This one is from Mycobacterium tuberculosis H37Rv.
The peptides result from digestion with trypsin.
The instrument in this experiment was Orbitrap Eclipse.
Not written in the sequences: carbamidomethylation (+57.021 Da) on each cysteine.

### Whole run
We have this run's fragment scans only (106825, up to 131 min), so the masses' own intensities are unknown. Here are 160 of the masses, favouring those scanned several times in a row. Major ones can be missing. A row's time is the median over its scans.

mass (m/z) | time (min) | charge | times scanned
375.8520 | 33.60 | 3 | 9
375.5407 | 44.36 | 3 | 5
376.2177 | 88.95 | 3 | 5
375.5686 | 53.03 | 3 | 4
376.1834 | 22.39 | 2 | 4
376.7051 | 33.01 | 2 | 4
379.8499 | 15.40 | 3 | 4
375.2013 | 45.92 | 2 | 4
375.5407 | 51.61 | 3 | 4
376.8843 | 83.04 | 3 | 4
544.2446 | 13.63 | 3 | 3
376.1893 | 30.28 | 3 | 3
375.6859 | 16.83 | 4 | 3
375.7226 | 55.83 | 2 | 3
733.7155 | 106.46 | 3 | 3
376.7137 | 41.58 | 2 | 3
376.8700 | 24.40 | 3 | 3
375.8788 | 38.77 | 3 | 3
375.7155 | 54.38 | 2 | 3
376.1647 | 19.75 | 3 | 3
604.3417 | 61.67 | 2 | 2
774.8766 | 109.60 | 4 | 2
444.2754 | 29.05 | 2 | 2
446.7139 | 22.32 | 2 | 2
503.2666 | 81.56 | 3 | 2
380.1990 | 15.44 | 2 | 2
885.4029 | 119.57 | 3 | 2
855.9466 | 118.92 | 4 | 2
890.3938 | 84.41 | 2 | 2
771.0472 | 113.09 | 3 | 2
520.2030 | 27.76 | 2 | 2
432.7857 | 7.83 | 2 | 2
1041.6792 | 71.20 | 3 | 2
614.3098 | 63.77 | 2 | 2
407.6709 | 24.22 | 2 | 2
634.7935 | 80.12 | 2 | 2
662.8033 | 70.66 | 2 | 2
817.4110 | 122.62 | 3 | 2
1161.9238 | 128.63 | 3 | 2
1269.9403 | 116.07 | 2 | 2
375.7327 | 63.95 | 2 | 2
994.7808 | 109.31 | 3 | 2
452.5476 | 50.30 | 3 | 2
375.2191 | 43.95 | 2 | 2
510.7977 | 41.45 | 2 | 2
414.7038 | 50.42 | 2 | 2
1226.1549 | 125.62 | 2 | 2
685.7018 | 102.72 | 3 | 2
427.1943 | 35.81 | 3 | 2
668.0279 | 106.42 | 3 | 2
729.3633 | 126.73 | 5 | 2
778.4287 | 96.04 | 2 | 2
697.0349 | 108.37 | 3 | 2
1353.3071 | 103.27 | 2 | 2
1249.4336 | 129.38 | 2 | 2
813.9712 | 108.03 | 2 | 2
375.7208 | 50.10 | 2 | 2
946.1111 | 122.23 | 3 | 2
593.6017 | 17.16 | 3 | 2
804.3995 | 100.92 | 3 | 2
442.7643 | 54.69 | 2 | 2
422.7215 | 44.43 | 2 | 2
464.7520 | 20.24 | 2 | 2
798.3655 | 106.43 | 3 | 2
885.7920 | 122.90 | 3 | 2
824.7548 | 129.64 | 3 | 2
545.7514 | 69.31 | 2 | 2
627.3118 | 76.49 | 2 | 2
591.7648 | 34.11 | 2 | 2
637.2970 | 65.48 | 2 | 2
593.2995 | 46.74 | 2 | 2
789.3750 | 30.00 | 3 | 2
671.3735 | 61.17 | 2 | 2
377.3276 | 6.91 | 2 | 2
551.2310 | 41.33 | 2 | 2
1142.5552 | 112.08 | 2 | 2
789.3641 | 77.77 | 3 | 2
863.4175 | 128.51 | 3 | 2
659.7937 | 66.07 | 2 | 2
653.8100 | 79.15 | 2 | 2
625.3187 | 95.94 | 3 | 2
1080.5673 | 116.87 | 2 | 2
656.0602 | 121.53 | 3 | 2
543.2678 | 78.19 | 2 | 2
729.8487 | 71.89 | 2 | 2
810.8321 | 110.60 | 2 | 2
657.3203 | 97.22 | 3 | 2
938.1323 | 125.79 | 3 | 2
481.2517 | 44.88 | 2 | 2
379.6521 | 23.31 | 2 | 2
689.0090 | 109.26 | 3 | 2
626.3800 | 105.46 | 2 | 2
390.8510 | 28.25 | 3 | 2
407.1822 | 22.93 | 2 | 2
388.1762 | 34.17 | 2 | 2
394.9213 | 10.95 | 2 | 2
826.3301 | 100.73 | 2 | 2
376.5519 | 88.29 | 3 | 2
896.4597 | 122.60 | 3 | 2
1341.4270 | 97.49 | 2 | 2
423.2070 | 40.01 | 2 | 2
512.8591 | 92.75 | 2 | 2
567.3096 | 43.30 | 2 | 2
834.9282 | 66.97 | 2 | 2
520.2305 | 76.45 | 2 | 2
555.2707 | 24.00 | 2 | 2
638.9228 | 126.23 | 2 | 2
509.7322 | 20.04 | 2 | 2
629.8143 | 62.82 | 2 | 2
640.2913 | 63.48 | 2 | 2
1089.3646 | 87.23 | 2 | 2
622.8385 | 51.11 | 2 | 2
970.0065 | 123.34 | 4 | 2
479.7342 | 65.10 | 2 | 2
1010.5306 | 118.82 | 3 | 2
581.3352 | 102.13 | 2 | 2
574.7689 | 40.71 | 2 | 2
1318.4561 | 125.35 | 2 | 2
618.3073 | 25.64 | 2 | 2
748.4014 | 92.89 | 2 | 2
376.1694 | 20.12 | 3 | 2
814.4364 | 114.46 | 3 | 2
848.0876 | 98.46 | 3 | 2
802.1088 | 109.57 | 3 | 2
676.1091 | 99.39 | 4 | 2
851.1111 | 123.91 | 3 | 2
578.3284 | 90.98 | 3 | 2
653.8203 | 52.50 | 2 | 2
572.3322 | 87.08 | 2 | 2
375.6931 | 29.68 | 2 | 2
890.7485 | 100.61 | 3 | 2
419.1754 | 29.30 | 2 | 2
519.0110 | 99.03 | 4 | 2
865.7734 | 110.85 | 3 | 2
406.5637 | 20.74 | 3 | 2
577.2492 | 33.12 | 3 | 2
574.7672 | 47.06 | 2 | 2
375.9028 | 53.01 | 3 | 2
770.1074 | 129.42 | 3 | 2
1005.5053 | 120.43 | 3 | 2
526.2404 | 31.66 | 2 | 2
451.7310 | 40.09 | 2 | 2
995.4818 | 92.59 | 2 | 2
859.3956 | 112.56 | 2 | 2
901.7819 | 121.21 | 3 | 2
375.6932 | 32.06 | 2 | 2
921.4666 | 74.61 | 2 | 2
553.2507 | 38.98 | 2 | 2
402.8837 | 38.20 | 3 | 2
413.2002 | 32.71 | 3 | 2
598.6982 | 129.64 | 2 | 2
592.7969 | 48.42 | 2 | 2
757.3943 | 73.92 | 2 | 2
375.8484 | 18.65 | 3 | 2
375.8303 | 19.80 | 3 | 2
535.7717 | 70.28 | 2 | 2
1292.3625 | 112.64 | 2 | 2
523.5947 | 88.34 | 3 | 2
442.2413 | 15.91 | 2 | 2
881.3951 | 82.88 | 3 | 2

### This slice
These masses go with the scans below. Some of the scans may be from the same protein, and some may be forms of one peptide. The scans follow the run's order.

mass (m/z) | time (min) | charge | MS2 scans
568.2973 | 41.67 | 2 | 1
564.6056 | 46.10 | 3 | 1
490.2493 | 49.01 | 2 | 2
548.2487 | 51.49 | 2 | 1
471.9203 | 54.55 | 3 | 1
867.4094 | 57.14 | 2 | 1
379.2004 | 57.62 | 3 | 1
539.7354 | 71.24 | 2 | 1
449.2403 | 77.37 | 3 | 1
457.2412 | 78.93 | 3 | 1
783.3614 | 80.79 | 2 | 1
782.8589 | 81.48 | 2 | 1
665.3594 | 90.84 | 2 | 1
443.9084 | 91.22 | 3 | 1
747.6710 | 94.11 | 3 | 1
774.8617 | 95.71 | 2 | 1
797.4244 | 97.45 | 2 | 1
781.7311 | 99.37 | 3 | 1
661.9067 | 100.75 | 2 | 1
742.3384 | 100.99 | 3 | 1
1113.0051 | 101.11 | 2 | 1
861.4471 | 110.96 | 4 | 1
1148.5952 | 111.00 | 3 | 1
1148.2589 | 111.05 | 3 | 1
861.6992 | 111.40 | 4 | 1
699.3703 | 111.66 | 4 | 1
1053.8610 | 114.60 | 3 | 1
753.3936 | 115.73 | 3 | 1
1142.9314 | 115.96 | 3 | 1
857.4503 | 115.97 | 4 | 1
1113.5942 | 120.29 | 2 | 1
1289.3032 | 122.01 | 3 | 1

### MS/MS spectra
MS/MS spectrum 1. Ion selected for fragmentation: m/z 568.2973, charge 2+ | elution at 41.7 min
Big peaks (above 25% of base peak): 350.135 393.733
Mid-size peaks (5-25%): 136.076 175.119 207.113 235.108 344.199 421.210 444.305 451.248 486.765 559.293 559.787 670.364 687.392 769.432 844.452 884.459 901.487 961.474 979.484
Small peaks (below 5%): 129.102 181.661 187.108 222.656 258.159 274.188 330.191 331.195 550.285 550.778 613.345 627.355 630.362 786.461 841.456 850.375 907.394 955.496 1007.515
Ion assignments:
y1 +R 175.119
y3 +LR 444.305
y6 +GGE 687.392
y6(2+) 344.199
y7 +V 786.461
y7(2+) 393.733
y8 +D 901.487
y8(2+) 451.248
y9(2+) +A 486.765
b2 +YA 235.108
b3 +D 350.135
b9 961.474
y5-NH3 613.345
y6-NH3 670.364
y7-NH3 769.432
y8-NH3 884.459
y9-NH3 955.496
a2 207.113
p-H2O(2+) 559.293
p-NH3(2+) 559.787
Imm-Y 136.076
ID: YADVGGELRR 99%
Protein: 3-methyl-2-oxobutanoate hydroxymethyltransferase (panB, P9WIL7)

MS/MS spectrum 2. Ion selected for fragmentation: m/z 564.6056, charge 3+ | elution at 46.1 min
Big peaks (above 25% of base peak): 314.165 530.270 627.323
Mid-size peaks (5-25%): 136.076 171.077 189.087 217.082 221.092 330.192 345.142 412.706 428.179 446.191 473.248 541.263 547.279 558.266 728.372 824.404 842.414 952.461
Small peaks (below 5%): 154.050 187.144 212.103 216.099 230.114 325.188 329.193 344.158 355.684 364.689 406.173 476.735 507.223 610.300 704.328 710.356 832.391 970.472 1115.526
Ion assignments:
y3 +GPR 329.193
y5 +GS 473.248
y6 +G 530.270
y7 +P 627.323
y7(2+) 314.165
y8 +T 728.372
y8(2+) 364.689
y9 +N 842.414
y11 +GA 970.472
b2 +SE 217.082
b3 +Q 345.142
b4 +T 446.191
y7-NH3 610.300
y8-H2O 710.356
y8-H2O(2+) 355.684
y9-H2O 824.404
y9-H2O(2+) 412.706
y11-H2O 952.461
y11-H2O(2+) 476.735
y12-H2O 1115.526
y12-H2O(2+) 558.266
b4-H2O 428.179
b5-H2O 541.263
b6-H2O 704.328
b8-H2O 832.391
a2 189.087
internal PGG 212.103
internal NT 216.099
internal YG 221.092
internal QT 230.114
internal GANT 344.158
internal YGAN 406.173
Imm-Y 136.076
ID: SEQTIYGANTPGGSGPR 99%
Protein: 3-methyl-2-oxobutanoate hydroxymethyltransferase (panB, P9WIL7)

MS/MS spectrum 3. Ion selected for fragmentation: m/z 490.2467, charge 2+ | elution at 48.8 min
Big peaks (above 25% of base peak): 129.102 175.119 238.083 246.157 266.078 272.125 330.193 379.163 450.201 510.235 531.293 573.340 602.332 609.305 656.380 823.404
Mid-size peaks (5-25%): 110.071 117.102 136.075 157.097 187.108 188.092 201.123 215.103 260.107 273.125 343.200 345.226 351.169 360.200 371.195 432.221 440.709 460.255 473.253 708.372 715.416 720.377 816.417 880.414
Ion assignments:
y1 +R 175.119
y5 531.293
y8 +ADV 816.417
Imm-Y 136.075
ID: YADVGGELR 90%
Protein: 3-methyl-2-oxobutanoate hydroxymethyltransferase (panB, P9WIL7)

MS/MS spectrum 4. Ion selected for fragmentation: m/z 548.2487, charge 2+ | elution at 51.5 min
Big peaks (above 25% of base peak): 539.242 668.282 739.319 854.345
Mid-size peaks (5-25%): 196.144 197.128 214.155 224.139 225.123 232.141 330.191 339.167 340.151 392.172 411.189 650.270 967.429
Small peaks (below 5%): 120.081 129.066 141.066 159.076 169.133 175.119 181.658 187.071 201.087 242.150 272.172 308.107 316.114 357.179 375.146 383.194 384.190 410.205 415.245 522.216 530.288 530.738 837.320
Ion assignments:
y1 +R 175.119
y2 +G 232.141
y3 +C 392.172
y4 +F 539.242
y5 +E 668.282
y6 +A 739.319
y7 +D 854.345
y8 +L 967.429
b2 +QL 242.150
b3 +D 357.179
y3-NH3 375.146
y4-NH3 522.216
y5-H2O 650.270
y7-NH3 837.320
b2-H2O 224.139
b2-NH3 225.123
b3-H2O 339.167
b3-NH3 340.151
b4-H2O 410.205
b4-NH3 411.189
a2 214.155
internal DA-CO 159.076
internal DA 187.071
internal AE 201.087
internal FC 308.107
internal DAE 316.114
Imm-F 120.081
ID: QLDAEFCGR 99%
Protein: Alanine dehydrogenase (ald, P9WQB1)

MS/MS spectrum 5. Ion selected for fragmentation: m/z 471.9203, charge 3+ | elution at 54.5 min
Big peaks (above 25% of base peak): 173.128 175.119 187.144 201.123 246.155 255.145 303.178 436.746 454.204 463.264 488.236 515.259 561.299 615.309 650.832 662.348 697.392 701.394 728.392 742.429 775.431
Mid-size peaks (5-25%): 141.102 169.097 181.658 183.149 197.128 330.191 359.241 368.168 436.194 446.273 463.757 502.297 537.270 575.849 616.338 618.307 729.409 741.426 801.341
Ion assignments:
y1 +R 175.119
y3 +AL 359.241
y6 +AAD 616.338
y10(2+) 537.270
y12(2+) +GV 615.309
y13(2+) +A 650.832
ID: LAGVADRDAADALR 90%
Protein: Ribosome maturation factor RimM (rimM, P9WH19)
Another precursor seems to contribute: APITDALSR [z=2] - b2 169.097, y4 446.273, y5 561.299, y6 662.348, y7 775.431

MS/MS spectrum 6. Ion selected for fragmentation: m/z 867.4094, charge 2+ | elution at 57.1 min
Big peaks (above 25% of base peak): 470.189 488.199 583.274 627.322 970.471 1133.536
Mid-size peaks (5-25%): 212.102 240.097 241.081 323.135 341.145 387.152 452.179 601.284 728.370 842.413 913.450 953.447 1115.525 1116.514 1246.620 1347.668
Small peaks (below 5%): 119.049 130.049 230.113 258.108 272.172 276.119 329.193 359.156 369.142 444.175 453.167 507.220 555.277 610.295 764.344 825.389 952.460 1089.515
Against scan 2, this peptide measures about 42.01 Da heavier. The peaks in common include that scan's y3, y7, y8, y9 and y11. Moved by the same mass: scan 2's b3 to 387.152, b4 to 488.199.
Ion assignments:
y2 +PR 272.172
y3 +G 329.193
y7 627.322
y8 +T 728.370
y9 +N 842.413
y10 +A 913.450
y11 +G 970.471
y12 +Y 1133.536
y13 +I 1246.620
y14 +T 1347.668
b1 +[+42.0106]-S 130.049
b3 +EQ 387.152
b4 +T 488.199
b5 +I 601.284
b6 +Y 764.344
y7-NH3 610.295
y9-NH3 825.389
y11-H2O 952.460
y11-NH3 953.447
y12-H2O 1115.525
y12-NH3 1116.514
b2-H2O 241.081
b3-H2O 369.142
b4-H2O 470.189
b5-H2O 583.274
a3 359.156
internal PGG 212.102
internal QT 230.113
internal EQ-H2O 240.097
internal EQ 258.108
ID: [+42.0106]-SEQTIYGANTPGGSGPR 98%
Protein: 3-methyl-2-oxobutanoate hydroxymethyltransferase (panB, P9WIL7)

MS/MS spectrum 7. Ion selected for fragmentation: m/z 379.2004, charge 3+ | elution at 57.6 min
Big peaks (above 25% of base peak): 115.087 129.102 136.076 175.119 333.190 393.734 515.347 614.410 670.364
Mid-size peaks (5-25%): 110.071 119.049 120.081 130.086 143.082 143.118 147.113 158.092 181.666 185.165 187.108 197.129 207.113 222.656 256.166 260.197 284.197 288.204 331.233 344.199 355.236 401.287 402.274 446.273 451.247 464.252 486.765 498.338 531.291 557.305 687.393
The same neutral mass as scan 1, at another charge, but 16 min later. The peaks in common include that scan's y1, y6, y6(2+), y7(2+), y8(2+) and y9(2+).
Ion assignments:
y1 +R 175.119
y3(2+) +LR 222.656
y6 +GGE 687.393
y6(2+) 344.199
y7(2+) +V 393.734
y8(2+) +D 451.247
y9(2+) +A 486.765
y1-NH3 158.092
y6-NH3 670.364
a2 207.113
Imm-Y 136.076
ID: YADVGGELRR 99%
Protein: 3-methyl-2-oxobutanoate hydroxymethyltransferase (panB, P9WIL7)

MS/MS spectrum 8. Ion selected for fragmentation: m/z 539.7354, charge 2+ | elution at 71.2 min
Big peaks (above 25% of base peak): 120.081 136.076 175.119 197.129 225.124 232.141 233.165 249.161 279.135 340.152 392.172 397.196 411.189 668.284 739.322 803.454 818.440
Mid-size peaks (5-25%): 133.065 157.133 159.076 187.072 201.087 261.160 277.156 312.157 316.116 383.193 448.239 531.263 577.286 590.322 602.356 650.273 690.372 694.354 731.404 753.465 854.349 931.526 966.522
Compared with scan 4, the neutral mass is about 17.03 Da lighter. Shared peaks include that scan's y1, y2, y3, y5, y6 and y7. Shifted by that mass: scan 4's b2 to 225.124, b3 to 340.152.
Ion assignments:
y1 +R 175.119
y2 +G 232.141
y3 +C 392.172
y5 +EF 668.284
y6 +A 739.322
y7 +D 854.349
b2 +[-17.0265]-QL 225.124
b3 +D 340.152
b4 +A 411.189
y5-H2O 650.273
a2 197.129
a3 312.157
a4 383.193
internal DA-CO 159.076
internal DA 187.072
internal AE 201.087
internal DAE 316.116
Imm-F 120.081
ID: [-17.0265]-QLDAEFCGR 99%
Protein: Alanine dehydrogenase (ald, P9WQB1)
Another precursor seems to contribute: LYLIETAEK [z=2] - b2 277.156, y4 448.239, y5 577.286, y6 690.372, y7 803.454, y8 966.522

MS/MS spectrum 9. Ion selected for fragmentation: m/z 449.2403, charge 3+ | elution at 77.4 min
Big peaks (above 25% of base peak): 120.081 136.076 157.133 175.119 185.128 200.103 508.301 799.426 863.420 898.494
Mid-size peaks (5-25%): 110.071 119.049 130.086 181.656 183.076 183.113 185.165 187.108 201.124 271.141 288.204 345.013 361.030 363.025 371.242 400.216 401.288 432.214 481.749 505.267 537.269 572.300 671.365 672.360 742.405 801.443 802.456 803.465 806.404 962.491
Ion assignments:
y1 +R 175.119
y4 +HLM[+15.9949] 572.300
y6 +AY 806.404
y7 +G 863.420
y7(2+) 432.214
y8 +V 962.491
y8(2+) 481.749
b2 +LA 185.128
y3-CH4SO 371.242
y4-CH4SO 508.301
y5-CH4SO 671.365
y6-CH4SO 742.405
y7-CH4SO 799.426
y7-CH4SO(2+) 400.216
y8-CH4SO 898.494
y9-NH3(2+) 537.269
a2 157.133
internal AAQ 271.141
Imm-H 110.071
Imm-Y 136.076
ID: LAAQVGAYHLM[+15.9949]R 99%
Protein: Alanine dehydrogenase (ald, P9WQB1)

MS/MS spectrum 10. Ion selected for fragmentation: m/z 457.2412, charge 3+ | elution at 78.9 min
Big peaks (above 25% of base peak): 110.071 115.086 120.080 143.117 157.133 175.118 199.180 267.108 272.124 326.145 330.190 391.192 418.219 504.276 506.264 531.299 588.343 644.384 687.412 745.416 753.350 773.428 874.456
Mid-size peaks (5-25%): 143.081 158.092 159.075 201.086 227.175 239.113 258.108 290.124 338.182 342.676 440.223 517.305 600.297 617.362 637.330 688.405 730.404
Ion assignments:
y1 +R 175.118
y3 +SE 391.192
y4 +L 504.276
y5 +L 617.362
y6 +A 688.405
y7 +G 745.416
y8 +E 874.456
y9(2+) +H 506.264
y11(2+) +ST 600.297
b8 753.350
y1-NH3 158.092
a2 143.117
internal LL-CO 199.180
internal LL 227.175
internal TH 239.113
internal EGA 258.108
internal HE 267.108
internal STH 326.145
Imm-H 110.071
ID: GLSTHEGALLSER 99%
Protein: Alanine dehydrogenase (ald, P9WQB1)

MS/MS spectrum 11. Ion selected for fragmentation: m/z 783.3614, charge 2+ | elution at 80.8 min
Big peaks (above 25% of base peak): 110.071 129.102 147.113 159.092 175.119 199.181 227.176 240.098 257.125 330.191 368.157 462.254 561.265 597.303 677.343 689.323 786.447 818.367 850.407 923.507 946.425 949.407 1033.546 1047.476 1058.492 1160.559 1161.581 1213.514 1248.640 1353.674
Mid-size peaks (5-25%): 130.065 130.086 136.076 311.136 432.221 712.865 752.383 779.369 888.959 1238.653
Ion assignments:
y1 +R 175.119
y5 597.303
y8 +AYD 946.425
y9 +T 1047.476
y10 +L 1160.559
Imm-Y 136.076
Imm-W 159.092
ID: WAM[+15.9949]LTAYDYSTAR at M+1 80% / something unlisted 20%
Protein: 3-methyl-2-oxobutanoate hydroxymethyltransferase (panB, P9WIL7), if the peptide is right

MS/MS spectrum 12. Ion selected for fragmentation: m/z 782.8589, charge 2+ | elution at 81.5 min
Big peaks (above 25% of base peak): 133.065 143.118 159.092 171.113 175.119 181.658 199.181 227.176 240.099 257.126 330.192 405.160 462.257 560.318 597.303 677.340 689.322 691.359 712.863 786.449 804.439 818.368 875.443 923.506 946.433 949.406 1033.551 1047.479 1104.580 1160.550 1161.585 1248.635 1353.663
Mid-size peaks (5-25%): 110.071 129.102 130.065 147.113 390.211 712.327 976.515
Ion assignments:
y1 +R 175.119
y5 597.303
y6 +D 712.327
y8 +AY 946.433
y9 +T 1047.479
y10 +L 1160.550
b3 +WAM[+15.9949] 405.160
Imm-W 159.092
ID: WAM[+15.9949]LTAYDYSTAR 99%
Protein: 3-methyl-2-oxobutanoate hydroxymethyltransferase (panB, P9WIL7)
Another precursor seems to contribute: GIM[+15.9949]SGAGTALMGIGSAR [z=2] - b2 171.113, y4 390.211, y6 560.318, y7 691.359, y8 804.439, y11 1033.551, y12 1104.580, y14 1248.635

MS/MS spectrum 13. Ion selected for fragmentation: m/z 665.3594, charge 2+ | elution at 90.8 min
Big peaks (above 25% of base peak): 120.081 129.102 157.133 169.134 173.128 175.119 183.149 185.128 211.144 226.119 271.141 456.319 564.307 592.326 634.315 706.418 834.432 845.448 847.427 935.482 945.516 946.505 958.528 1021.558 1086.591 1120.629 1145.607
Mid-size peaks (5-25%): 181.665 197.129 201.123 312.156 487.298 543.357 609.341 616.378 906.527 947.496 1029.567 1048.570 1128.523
Compared with scan 9, the neutral mass is about 15.99 Da lighter. Recurring here: scan 9's b2 and y1. Shifted by that mass: scan 9's y7 to 847.427, y8 to 946.505.
Ion assignments:
y1 +R 175.119
y7 847.427
y8 +V 946.505
y10 +AQ 1145.607
b2 +LA 185.128
a2 157.133
ID: LAAQVGAYHLMR 90%
Protein: Alanine dehydrogenase (ald, P9WQB1)
Another precursor seems to contribute: IPVDSIYSPVLK [z=2] - b2 211.144, y4 456.319, y6 706.418, y8 906.527, y9 1021.558, y10 1120.629

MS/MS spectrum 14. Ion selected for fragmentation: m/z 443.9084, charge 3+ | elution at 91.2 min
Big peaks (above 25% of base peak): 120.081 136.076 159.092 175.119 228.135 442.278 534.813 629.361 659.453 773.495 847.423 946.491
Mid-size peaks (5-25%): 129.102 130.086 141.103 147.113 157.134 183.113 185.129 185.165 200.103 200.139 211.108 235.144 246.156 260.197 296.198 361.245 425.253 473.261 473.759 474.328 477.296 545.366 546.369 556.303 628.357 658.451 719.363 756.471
The same neutral mass as scan 13, in a different charge state and at about the same time. Recurring here: scan 13's b2, y1, y7 and y8.
Ion assignments:
y1 +R 175.119
y4 +HLM 556.303
y5 +Y 719.363
y7 +GA 847.423
y8 +V 946.491
b2 +LA 185.129
a2 157.134
Imm-Y 136.076
ID: LAAQVGAYHLMR 99%
Protein: Alanine dehydrogenase (ald, P9WQB1)
Another precursor seems to contribute: LNLALTLK [z=2] - y1 147.113, b2 228.135, y2 260.197, y3 361.245, y4 474.328, y5 545.366, y6 658.451

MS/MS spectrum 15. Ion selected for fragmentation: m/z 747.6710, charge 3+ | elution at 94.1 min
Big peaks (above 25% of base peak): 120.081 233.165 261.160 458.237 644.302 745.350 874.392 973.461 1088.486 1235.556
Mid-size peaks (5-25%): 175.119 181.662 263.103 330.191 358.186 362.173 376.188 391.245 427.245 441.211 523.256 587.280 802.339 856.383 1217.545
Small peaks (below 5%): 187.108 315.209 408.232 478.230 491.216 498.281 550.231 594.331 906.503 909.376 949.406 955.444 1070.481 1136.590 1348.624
Ion assignments:
y7 802.339
y8 +F 949.406
b8 909.376
Imm-F 120.081
ID: AAM[+15.9949]QYAQEVAGGVFPADEHSF 60% / something unlisted 40%
Protein: 3-methyl-2-oxobutanoate hydroxymethyltransferase (panB, P9WIL7), if the peptide is right
Another precursor seems to contribute: FLFDVETGEPGER [z=2] - y1 175.119, b2 261.160, y4 458.237, b4 523.256, y5 587.280, y6 644.302, y7 745.350, y8 874.392, y9 973.461, y10 1088.486, y11 1235.556

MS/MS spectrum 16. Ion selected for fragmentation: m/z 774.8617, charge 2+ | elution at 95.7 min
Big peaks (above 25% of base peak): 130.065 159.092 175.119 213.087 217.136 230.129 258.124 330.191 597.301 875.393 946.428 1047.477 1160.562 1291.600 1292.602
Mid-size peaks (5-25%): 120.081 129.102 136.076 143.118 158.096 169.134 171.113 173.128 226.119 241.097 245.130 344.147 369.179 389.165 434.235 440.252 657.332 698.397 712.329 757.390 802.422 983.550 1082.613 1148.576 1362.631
Compared with scan 12, this peptide measures about 15.99 Da lighter. Shared peaks include scan 12's y1, y5, y6, y8, y9 and y10. Moved by the same mass: scan 12's b3 to 389.165.
Ion assignments:
y1 +R 175.119
y4 +STA 434.235
y5 +Y 597.301
y6 +D 712.329
y7 +Y 875.393
y8 +A 946.428
y9 +T 1047.477
y10 +L 1160.562
y11 +M 1291.600
y12 +A 1362.631
b2 +WA 258.124
b3 +M 389.165
a2 230.129
Imm-Y 136.076
Imm-W 159.092
y11 isotope 1292.602
ID: WAMLTAYDYSTAR 99%
Protein: 3-methyl-2-oxobutanoate hydroxymethyltransferase (panB, P9WIL7)

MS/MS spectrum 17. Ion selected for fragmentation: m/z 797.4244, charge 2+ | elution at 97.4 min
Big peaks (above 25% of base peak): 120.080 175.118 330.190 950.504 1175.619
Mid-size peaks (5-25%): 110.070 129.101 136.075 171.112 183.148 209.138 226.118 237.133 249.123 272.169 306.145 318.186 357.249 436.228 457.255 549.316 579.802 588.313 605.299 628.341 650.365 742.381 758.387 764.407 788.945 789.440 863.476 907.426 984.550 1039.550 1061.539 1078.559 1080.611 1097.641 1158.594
Ion assignments:
y1 +R 175.118
y4 +GGF 436.228
y5 +L 549.316
y6 +T 650.365
y7 +N 764.407
y8 +V 863.476
y9 +S 950.504
y10 +Q 1078.559
y11 +P 1175.619
y11(2+) 588.313
b2 +IG 171.112
b3 +F 318.186
y10-NH3 1061.539
y11-NH3(2+) 579.802
internal PQ 226.118
internal FT 249.123
internal GFT 306.145
Imm-F 120.080
ID: IGFTPQSVNTLGGFR 99%
Protein: 3-methyl-2-oxobutanoate hydroxymethyltransferase (panB, P9WIL7)

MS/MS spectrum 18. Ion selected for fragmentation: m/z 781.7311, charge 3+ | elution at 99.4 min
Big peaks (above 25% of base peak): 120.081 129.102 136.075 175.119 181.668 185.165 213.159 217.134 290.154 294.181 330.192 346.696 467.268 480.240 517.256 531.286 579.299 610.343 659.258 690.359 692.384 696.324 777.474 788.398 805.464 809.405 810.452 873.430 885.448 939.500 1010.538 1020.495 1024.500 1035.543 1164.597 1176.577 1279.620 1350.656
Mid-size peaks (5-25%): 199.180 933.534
Ion assignments:
y2 +FK 294.181
y6 696.324
y7 +I 809.405
y10 +GSA 1024.500
b4 480.240
b5 +V 579.299
b5(2+) 290.154
b6 +L 692.384
b6(2+) 346.696
b7 +I 805.464
b8 +Q 933.534
b8(2+) 467.268
y1-H2O 129.102
y18-H2O(2+) 873.430
a7 777.474
Imm-F 120.081
ID: RGHEVLIQAGAGEGSAITDADFK at M+1 90%
Protein: Alanine dehydrogenase (ald, P9WQB1)

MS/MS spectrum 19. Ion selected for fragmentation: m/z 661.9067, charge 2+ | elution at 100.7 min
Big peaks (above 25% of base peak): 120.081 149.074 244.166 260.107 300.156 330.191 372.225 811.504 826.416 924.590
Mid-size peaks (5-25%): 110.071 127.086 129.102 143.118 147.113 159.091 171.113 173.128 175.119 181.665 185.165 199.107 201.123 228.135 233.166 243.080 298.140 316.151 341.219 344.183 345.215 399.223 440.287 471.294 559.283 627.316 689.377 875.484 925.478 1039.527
Ion assignments:
y1 +K 147.113
y4 +PGA 372.225
y5 +V 471.294
y9 811.504
y10 +I 924.590
b3 +ADL 300.156
b4 +V 399.223
y1-H2O 129.102
y2-NH3 201.123
internal GAV 228.135
internal VIGA 341.219
ID: ADLVIGAVLVPGAK 90%
Protein: Alanine dehydrogenase (ald, P9WQB1)

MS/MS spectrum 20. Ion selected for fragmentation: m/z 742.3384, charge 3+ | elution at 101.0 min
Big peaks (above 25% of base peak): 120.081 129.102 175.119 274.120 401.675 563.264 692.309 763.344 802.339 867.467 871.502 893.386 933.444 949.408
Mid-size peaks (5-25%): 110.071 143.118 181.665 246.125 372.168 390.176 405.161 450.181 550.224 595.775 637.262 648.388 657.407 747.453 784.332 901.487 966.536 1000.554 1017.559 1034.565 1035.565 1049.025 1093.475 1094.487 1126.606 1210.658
Ion assignments:
y3 +HSF 390.176
y7 802.339
y7(2+) 401.675
y8 +F 949.408
b3 +AAM 274.120
b8 893.386
y3-H2O 372.168
y7-H2O 784.332
a3 246.125
internal PADEH 550.224
internal PADEHS 637.262
Imm-H 110.071
Imm-F 120.081
ID: AAMQYAQEVAGGVFPADEHSF 90%
Protein: 3-methyl-2-oxobutanoate hydroxymethyltransferase (panB, P9WIL7)
Another precursor seems to contribute: AVGVLHAVAESPCGLAELCDR [z=3] - y1 175.119, y3 450.181, y4 563.264, b7 648.388, y5 692.309, b8 747.453, y6 763.344, y8 933.444, b11 1034.565, y9 1093.475

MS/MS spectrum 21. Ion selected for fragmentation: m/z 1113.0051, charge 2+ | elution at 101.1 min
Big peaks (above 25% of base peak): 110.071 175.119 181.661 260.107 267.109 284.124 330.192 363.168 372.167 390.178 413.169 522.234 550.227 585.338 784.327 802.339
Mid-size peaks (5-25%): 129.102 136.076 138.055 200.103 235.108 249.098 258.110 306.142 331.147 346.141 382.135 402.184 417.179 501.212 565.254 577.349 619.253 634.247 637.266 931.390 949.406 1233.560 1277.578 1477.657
Same neutral mass as scan 20, at another charge and at about the same time. Shared peaks include that scan's y3, y7 and y8.
Ion assignments:
y3 +HSF 390.178
y5 +DE 634.247
y7 +PA 802.339
y8 +F 949.406
y12 1233.560
b4 402.184
b5 +Y 565.254
y2-H2O 235.108
y3-H2O 372.167
y4-H2O 501.212
y7-H2O 784.327
y8-H2O 931.390
b6-NH3 619.253
internal PAD 284.124
internal AMQ 331.147
internal QYA 363.168
internal DEH 382.135
internal PADE 413.169
internal PADEH 550.227
Imm-H 110.071
Imm-Y 136.076
ID: AAMQYAQEVAGGVFPADEHSF 90%
Protein: 3-methyl-2-oxobutanoate hydroxymethyltransferase (panB, P9WIL7)

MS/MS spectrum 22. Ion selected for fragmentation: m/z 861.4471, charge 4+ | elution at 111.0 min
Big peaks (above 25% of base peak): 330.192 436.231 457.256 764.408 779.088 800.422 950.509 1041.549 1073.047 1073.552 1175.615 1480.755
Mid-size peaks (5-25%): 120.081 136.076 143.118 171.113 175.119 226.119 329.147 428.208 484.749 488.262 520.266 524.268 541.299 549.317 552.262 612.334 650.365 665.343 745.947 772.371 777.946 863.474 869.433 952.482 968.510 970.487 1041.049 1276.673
Against scan 17, the neutral mass is about 1848.93 Da heavier. The peaks in common include scan 17's y1, y4, y5, y6, y7, y8, y9 and y11.
Ion assignments:
y1 +R 175.119
y4 +GGF 436.231
y5 +L 549.317
y6 +T 650.365
y7 +N 764.408
y8 +V 863.474
y9 +S 950.509
y11 +PQ 1175.615
y12 +T 1276.673
y14 +GF 1480.755
y20(2+) 1073.047
b2 +VA 171.113
b4 +EQ 428.208
b5 +I 541.299
b6 +A 612.334
b7 +C 772.371
y20-CH4SO(2+) 1041.049
b5-NH3 524.268
a2 143.118
internal PQ 226.119
internal AEQ 329.147
internal PVM[+15.9949]AH 552.262
internal PVM[+15.9949]AHI 665.343
Imm-F 120.081
y20-CH4SO(2+) isotope 1041.549
y20(2+) isotope 1073.552
ID: VAEQIACLTAAGIPVM[+15.9949]AHIGFTPQSVNTLGGFR 99%
Protein: 3-methyl-2-oxobutanoate hydroxymethyltransferase (panB, P9WIL7)

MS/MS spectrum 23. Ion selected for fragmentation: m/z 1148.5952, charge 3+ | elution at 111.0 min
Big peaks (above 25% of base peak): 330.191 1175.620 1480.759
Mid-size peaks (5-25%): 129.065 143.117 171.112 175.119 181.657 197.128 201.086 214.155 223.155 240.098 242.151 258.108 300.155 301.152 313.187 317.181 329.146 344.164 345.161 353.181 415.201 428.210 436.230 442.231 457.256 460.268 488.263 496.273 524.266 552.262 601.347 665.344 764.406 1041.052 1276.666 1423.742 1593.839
Ion assignments:
y1 +R 175.119
y4 +GGF 436.230
y7 +NTL 764.406
y11 1175.620
y12 +T 1276.666
y13 +F 1423.742
y14 +G 1480.759
y15 +I 1593.839
b2 +VA 171.112
b3 +E 300.155
b4 +Q 428.210
b5-NH3 524.266
a2 143.117
internal AGI 242.151
internal SVN 301.152
internal QIA 313.187
internal AEQ 329.146
internal PVM[+15.9949] 344.164
internal IAC 345.161
internal PVM[+15.9949]A 415.201
internal AEQI 442.231
internal PVM[+15.9949]AH 552.262
internal PVM[+15.9949]AHI 665.344
ID: VAEQIACLTAAGIPVM[+15.9949]AHIGFTPQSVNTLGGFR at M+1 90%
Protein: 3-methyl-2-oxobutanoate hydroxymethyltransferase (panB, P9WIL7)

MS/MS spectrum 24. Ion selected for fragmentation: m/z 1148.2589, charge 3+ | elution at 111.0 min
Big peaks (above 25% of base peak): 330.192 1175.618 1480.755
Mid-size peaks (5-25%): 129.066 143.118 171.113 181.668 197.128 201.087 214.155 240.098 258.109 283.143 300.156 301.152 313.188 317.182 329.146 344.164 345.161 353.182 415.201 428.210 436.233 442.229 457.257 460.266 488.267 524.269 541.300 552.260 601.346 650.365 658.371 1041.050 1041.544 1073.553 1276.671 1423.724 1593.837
The same neutral mass as scan 22, in a different charge state and at about the same time. Recurring here: that scan's b2, b4, b5, y4, y6, y11, y12 and y14.
Ion assignments:
y4 436.233
y6 +TL 650.365
y11 1175.618
y12 +T 1276.671
y13 +F 1423.724
y14 +G 1480.755
y15 +I 1593.837
b2 +VA 171.113
b3 +E 300.156
b4 +Q 428.210
b5 +I 541.300
b5-NH3 524.269
a2 143.118
internal SVN-H2O 283.143
internal SVN 301.152
internal QIA 313.188
internal AEQ 329.146
internal PVM[+15.9949] 344.164
internal IAC 345.161
internal PVM[+15.9949]A 415.201
internal AEQI 442.229
internal PVM[+15.9949]AH 552.260
ID: VAEQIACLTAAGIPVM[+15.9949]AHIGFTPQSVNTLGGFR 90%
Protein: 3-methyl-2-oxobutanoate hydroxymethyltransferase (panB, P9WIL7)

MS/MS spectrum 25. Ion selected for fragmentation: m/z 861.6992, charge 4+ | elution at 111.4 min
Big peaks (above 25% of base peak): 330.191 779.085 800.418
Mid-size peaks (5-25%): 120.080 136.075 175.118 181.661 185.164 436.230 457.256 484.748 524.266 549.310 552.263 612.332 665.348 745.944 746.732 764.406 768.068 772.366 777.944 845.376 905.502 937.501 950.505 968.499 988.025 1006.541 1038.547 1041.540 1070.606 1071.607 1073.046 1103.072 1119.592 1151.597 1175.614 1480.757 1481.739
Ion assignments:
y1 +R 175.118
y4 +GGF 436.230
y5 +L 549.310
y7 +NT 764.406
y9 +SV 950.505
y11 +PQ 1175.614
y14 +GFT 1480.757
y20(2+) 1073.046
b6 612.332
b7 +C 772.366
b5-NH3 524.266
b9-H2O 968.499
internal PVM[+15.9949]AH 552.263
Imm-F 120.080
ID: VAEQIACLTAAGIPVM[+15.9949]AHIGFTPQSVNTLGGFR at M+1 90%
Protein: 3-methyl-2-oxobutanoate hydroxymethyltransferase (panB, P9WIL7)

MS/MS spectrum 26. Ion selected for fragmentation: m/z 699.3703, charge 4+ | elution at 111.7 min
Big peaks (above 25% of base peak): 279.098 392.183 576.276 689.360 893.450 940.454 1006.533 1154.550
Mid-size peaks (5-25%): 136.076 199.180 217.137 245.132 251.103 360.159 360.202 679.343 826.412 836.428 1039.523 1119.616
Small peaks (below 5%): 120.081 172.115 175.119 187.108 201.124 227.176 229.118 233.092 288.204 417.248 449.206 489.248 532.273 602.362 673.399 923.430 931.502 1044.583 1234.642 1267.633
Ion assignments:
y1 +R 175.119
y6 602.362
y7 +A 673.399
b10 931.502
b11 +L 1044.583
Imm-F 120.081
Imm-Y 136.076
ID: GAPHALVVADLPFGSYEAGPTAALAAATR 60% / something unlisted 40%
Protein: 3-methyl-2-oxobutanoate hydroxymethyltransferase (panB, P9WIL7), if the peptide is right
Another precursor seems to contribute: MLDVNFFDELR [z=2] - b2 245.132, y2 288.204, b3 360.159, y3 417.248, y4 532.273, y5 679.343, y6 826.412, y7 940.454, y8 1039.523, y9 1154.550, y10 1267.633

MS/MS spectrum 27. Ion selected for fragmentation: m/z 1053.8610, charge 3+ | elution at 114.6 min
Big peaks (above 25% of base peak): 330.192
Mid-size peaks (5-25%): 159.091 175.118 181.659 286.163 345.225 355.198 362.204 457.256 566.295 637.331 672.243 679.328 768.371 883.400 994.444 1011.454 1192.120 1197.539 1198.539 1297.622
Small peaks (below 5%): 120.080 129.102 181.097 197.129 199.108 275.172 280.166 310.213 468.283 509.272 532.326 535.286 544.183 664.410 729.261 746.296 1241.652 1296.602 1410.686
Ion assignments:
y3 +GAK 275.172
y4 +S 362.204
y5 +F 509.272
y6 +G 566.295
y7 +A 637.331
y8 +M 768.371
y9 +D 883.400
y10 +Q 1011.454
y11 +W 1197.539
y12 +V 1296.602
y1-H2O 129.102
b2-H2O 197.129
b3-H2O 310.213
b7-H2O 664.410
internal PTVG 355.198
internal PTVGI 468.283
internal PNCDG 544.183
internal PNCDGQ 672.243
Imm-F 120.080
Imm-W 159.091
y11 isotope 1198.539
ID: LTIPTVGIGAGPNCDGQVLVWQDMAGFSGAK 90%
Protein: 3-methyl-2-oxobutanoate hydroxymethyltransferase (panB, P9WIL7)

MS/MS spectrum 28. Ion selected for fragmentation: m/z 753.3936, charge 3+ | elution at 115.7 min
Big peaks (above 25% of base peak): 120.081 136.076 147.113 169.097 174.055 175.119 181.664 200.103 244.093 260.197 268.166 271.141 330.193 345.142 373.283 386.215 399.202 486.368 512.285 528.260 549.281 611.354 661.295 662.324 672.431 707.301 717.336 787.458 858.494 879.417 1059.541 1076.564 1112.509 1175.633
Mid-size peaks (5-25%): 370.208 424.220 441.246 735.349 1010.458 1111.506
Ion assignments:
y1 +K 147.113
y2 +L 260.197
y3 +L 373.283
y4 +L 486.368
y6 +AD 672.431
y7 +D 787.458
y8 +A 858.494
y9 +W[+31.9898] 1076.564
y10 +V 1175.633
b3 +AAG 200.103
b4 +A 271.141
b5 +Q 399.202
b6 +L 512.285
b7 +V 611.354
y9-NH3 1059.541
internal DQ 244.093
internal GTAD 345.142
internal GAQL 370.208
ID: AAGAQLVGTADQVW[+31.9898]ADADLLLK 90%
Protein: Alanine dehydrogenase (ald, P9WQB1)

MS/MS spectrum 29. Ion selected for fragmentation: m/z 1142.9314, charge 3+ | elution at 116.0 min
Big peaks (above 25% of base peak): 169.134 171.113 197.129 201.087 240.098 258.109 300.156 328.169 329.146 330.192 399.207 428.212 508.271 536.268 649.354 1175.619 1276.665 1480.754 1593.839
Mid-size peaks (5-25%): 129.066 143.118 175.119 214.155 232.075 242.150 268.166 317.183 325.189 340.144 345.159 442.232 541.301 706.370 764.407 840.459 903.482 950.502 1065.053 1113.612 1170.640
Relative to scan 24, the neutral mass is about 15.98 Da lighter. Recurring here: that scan's b2, b3, b4, b5, y11, y12, y14 and y15.
Ion assignments:
y1 +R 175.119
y7 764.407
y9 +SV 950.502
y11 +PQ 1175.619
y12 +T 1276.665
y14 +GF 1480.754
y15 +I 1593.839
y20(2+) 1065.053
b2 +VA 171.113
b3 +E 300.156
b4 +Q 428.212
b5 +I 541.301
a2 143.118
internal AGI 242.150
internal GIP 268.166
internal PVM 328.169
internal AEQ 329.146
internal MAH 340.144
internal IAC 345.159
internal PVMA 399.207
internal AEQI 442.232
internal PVMAH 536.268
internal PVMAHI 649.354
ID: VAEQIACLTAAGIPVMAHIGFTPQSVNTLGGFR 90%
Protein: 3-methyl-2-oxobutanoate hydroxymethyltransferase (panB, P9WIL7)

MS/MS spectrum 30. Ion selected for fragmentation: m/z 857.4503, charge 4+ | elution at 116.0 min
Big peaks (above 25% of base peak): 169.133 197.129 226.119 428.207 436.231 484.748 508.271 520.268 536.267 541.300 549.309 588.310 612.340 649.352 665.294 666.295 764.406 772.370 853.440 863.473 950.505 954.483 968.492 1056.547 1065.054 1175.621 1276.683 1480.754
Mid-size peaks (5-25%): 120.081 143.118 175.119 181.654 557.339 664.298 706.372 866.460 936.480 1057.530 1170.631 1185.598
Same neutral mass as scan 29, at another charge and at about the same time. Recurring here: that scan's b5, y1, y7, y9, y11, y12, y14 and y20(2+).
Ion assignments:
y1 +R 175.119
y4 +GGF 436.231
y5 +L 549.309
y7 +NT 764.406
y8 +V 863.473
y9 +S 950.505
y11 +PQ 1175.621
y11(2+) 588.310
y12 +T 1276.683
y14 +GF 1480.754
y20(2+) 1065.054
b4 428.207
b5 +I 541.300
b6 +A 612.340
b7 +C 772.370
b10 +LTA 1057.530
b12 +AG 1185.598
y20-NH3(2+) 1056.547
b9-H2O 968.492
a2 143.118
internal PV-CO 169.133
internal PV 197.129
internal PQ 226.119
internal PVMAH 536.267
internal PVMAHI 649.352
Imm-F 120.081
ID: VAEQIACLTAAGIPVMAHIGFTPQSVNTLGGFR 99%
Protein: 3-methyl-2-oxobutanoate hydroxymethyltransferase (panB, P9WIL7)

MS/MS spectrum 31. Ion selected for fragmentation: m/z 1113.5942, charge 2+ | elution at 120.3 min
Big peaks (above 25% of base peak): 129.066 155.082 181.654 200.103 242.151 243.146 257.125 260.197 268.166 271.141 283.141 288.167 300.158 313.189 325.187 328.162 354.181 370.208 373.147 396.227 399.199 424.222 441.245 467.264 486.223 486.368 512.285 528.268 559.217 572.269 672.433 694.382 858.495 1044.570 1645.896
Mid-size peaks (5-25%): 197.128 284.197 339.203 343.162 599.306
Compared with scan 28, the neutral mass is about 31.99 Da lighter. Recurring here: scan 28's b3, b4, b5, b6, y2, y4, y6 and y8. Shifted by that mass: that scan's y9 to 1044.570.
Ion assignments:
y2 +LK 260.197
y4 +LL 486.368
y6 +AD 672.433
y8 +AD 858.495
y9 +W 1044.570
b3 +AAG 200.103
b4 +A 271.141
b5 +Q 399.199
b6 +L 512.285
a4 243.146
internal GAQ 257.125
internal ADL 300.158
internal AQL 313.189
internal AGAQ 328.162
internal DQV 343.162
internal GAQL 370.208
ID: AAGAQLVGTADQVWADADLLLK 90%
Protein: Alanine dehydrogenase (ald, P9WQB1)

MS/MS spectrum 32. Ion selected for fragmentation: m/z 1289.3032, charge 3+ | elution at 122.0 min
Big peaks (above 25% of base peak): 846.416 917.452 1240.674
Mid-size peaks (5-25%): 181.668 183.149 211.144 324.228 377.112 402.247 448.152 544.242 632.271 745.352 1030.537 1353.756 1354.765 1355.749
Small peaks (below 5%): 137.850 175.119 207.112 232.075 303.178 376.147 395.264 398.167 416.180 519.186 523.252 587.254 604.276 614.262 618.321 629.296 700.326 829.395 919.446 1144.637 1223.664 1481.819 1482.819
Ion assignments:
y1 +R 175.119
y3 +AG 303.178
y4 +V 402.247
y6 +SE 618.321
y8 +PM 846.416
y9 +A 917.452
y10 +L 1030.537
y12 +PL 1240.674
y13 +L 1353.756
y15 +GA 1481.819
b2 +AC 232.075
b4 +TD 448.152
b5 +A 519.186
b6 +L 632.271
b7 +L 745.352
y8-NH3 829.395
b6-H2O 614.262
a6 604.276
internal LP-CO 183.149
internal LP 211.144
internal LPL 324.228
internal CTD 377.112
internal ALPL 395.264
internal QTAD 416.180
internal PMSEV 544.242
y13 isotope 1354.765
y15 isotope 1482.819
ID: ACTDALLDSGTTSIAYETVQTADGALPLLAPMSEVAGR 90%
Protein: Alanine dehydrogenase (ald, P9WQB1)

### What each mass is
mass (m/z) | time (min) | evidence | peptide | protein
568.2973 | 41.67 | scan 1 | YADVGGELRR | panB
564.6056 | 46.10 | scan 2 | SEQTIYGANTPGGSGPR | panB
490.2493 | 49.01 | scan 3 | YADVGGELR | panB
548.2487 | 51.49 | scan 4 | QLDAEFCGR | ald
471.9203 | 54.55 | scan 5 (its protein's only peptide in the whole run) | LAGVADRDAADALR | rimM (rests on one peptide)
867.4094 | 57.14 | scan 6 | [+42.0106]-SEQTIYGANTPGGSGPR | panB
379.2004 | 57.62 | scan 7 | YADVGGELRR | panB
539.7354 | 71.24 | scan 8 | [-17.0265]-QLDAEFCGR | ald
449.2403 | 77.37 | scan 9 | LAAQVGAYHLM[+15.9949]R | ald
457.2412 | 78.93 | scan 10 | GLSTHEGALLSER | ald
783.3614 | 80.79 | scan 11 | WAM[+15.9949]LTAYDYSTAR at M+1 (uncertain) | panB, if the peptide is right
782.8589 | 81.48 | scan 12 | WAM[+15.9949]LTAYDYSTAR | panB
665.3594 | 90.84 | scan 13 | LAAQVGAYHLMR | ald
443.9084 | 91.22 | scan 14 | LAAQVGAYHLMR | ald
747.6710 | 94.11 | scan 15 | AAM[+15.9949]QYAQEVAGGVFPADEHSF (uncertain) | panB, if the peptide is right
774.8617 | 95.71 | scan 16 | WAMLTAYDYSTAR | panB
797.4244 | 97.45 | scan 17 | IGFTPQSVNTLGGFR | panB
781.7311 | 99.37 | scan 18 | RGHEVLIQAGAGEGSAITDADFK at M+1 | ald
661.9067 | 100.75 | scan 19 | ADLVIGAVLVPGAK | ald
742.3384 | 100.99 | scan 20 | AAMQYAQEVAGGVFPADEHSF | panB
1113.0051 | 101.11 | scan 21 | AAMQYAQEVAGGVFPADEHSF | panB
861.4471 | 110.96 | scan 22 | VAEQIACLTAAGIPVM[+15.9949]AHIGFTPQSVNTLGGFR | panB
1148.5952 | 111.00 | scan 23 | VAEQIACLTAAGIPVM[+15.9949]AHIGFTPQSVNTLGGFR at M+1 | panB
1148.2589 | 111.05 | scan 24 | VAEQIACLTAAGIPVM[+15.9949]AHIGFTPQSVNTLGGFR | panB
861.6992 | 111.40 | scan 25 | VAEQIACLTAAGIPVM[+15.9949]AHIGFTPQSVNTLGGFR at M+1 | panB
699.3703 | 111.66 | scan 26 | GAPHALVVADLPFGSYEAGPTAALAAATR (uncertain) | panB, if the peptide is right
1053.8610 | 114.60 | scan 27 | LTIPTVGIGAGPNCDGQVLVWQDMAGFSGAK | panB
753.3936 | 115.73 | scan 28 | AAGAQLVGTADQVW[+31.9898]ADADLLLK | ald
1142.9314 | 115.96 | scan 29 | VAEQIACLTAAGIPVMAHIGFTPQSVNTLGGFR | panB
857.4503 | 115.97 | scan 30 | VAEQIACLTAAGIPVMAHIGFTPQSVNTLGGFR | panB
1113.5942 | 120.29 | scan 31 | AAGAQLVGTADQVWADADLLLK | ald
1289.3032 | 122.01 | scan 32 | ACTDALLDSGTTSIAYETVQTADGALPLLAPMSEVAGR | ald

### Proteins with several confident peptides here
- Scans 1, 2, 3, 6, 7, 12, 16, 17, 20, 21, 22, 23, 24, 25, 27, 29 and 30: 8 peptides of 3-methyl-2-oxobutanoate hydroxymethyltransferase (panB, P9WIL7). These scans cover residues 2-18, 36-48, 138-170, 213-243 and 251-281 of its 281 residues. Scans 11, 15 and 26 may belong here too.
- Scans 4, 8, 9, 10, 13, 14, 18, 19, 28, 31 and 32: 7 peptides of Alanine dehydrogenase (ald, P9WQB1). These scans cover residues 29-73, 102-151, 206-214, 232-245 and 342-354 of its 371 residues.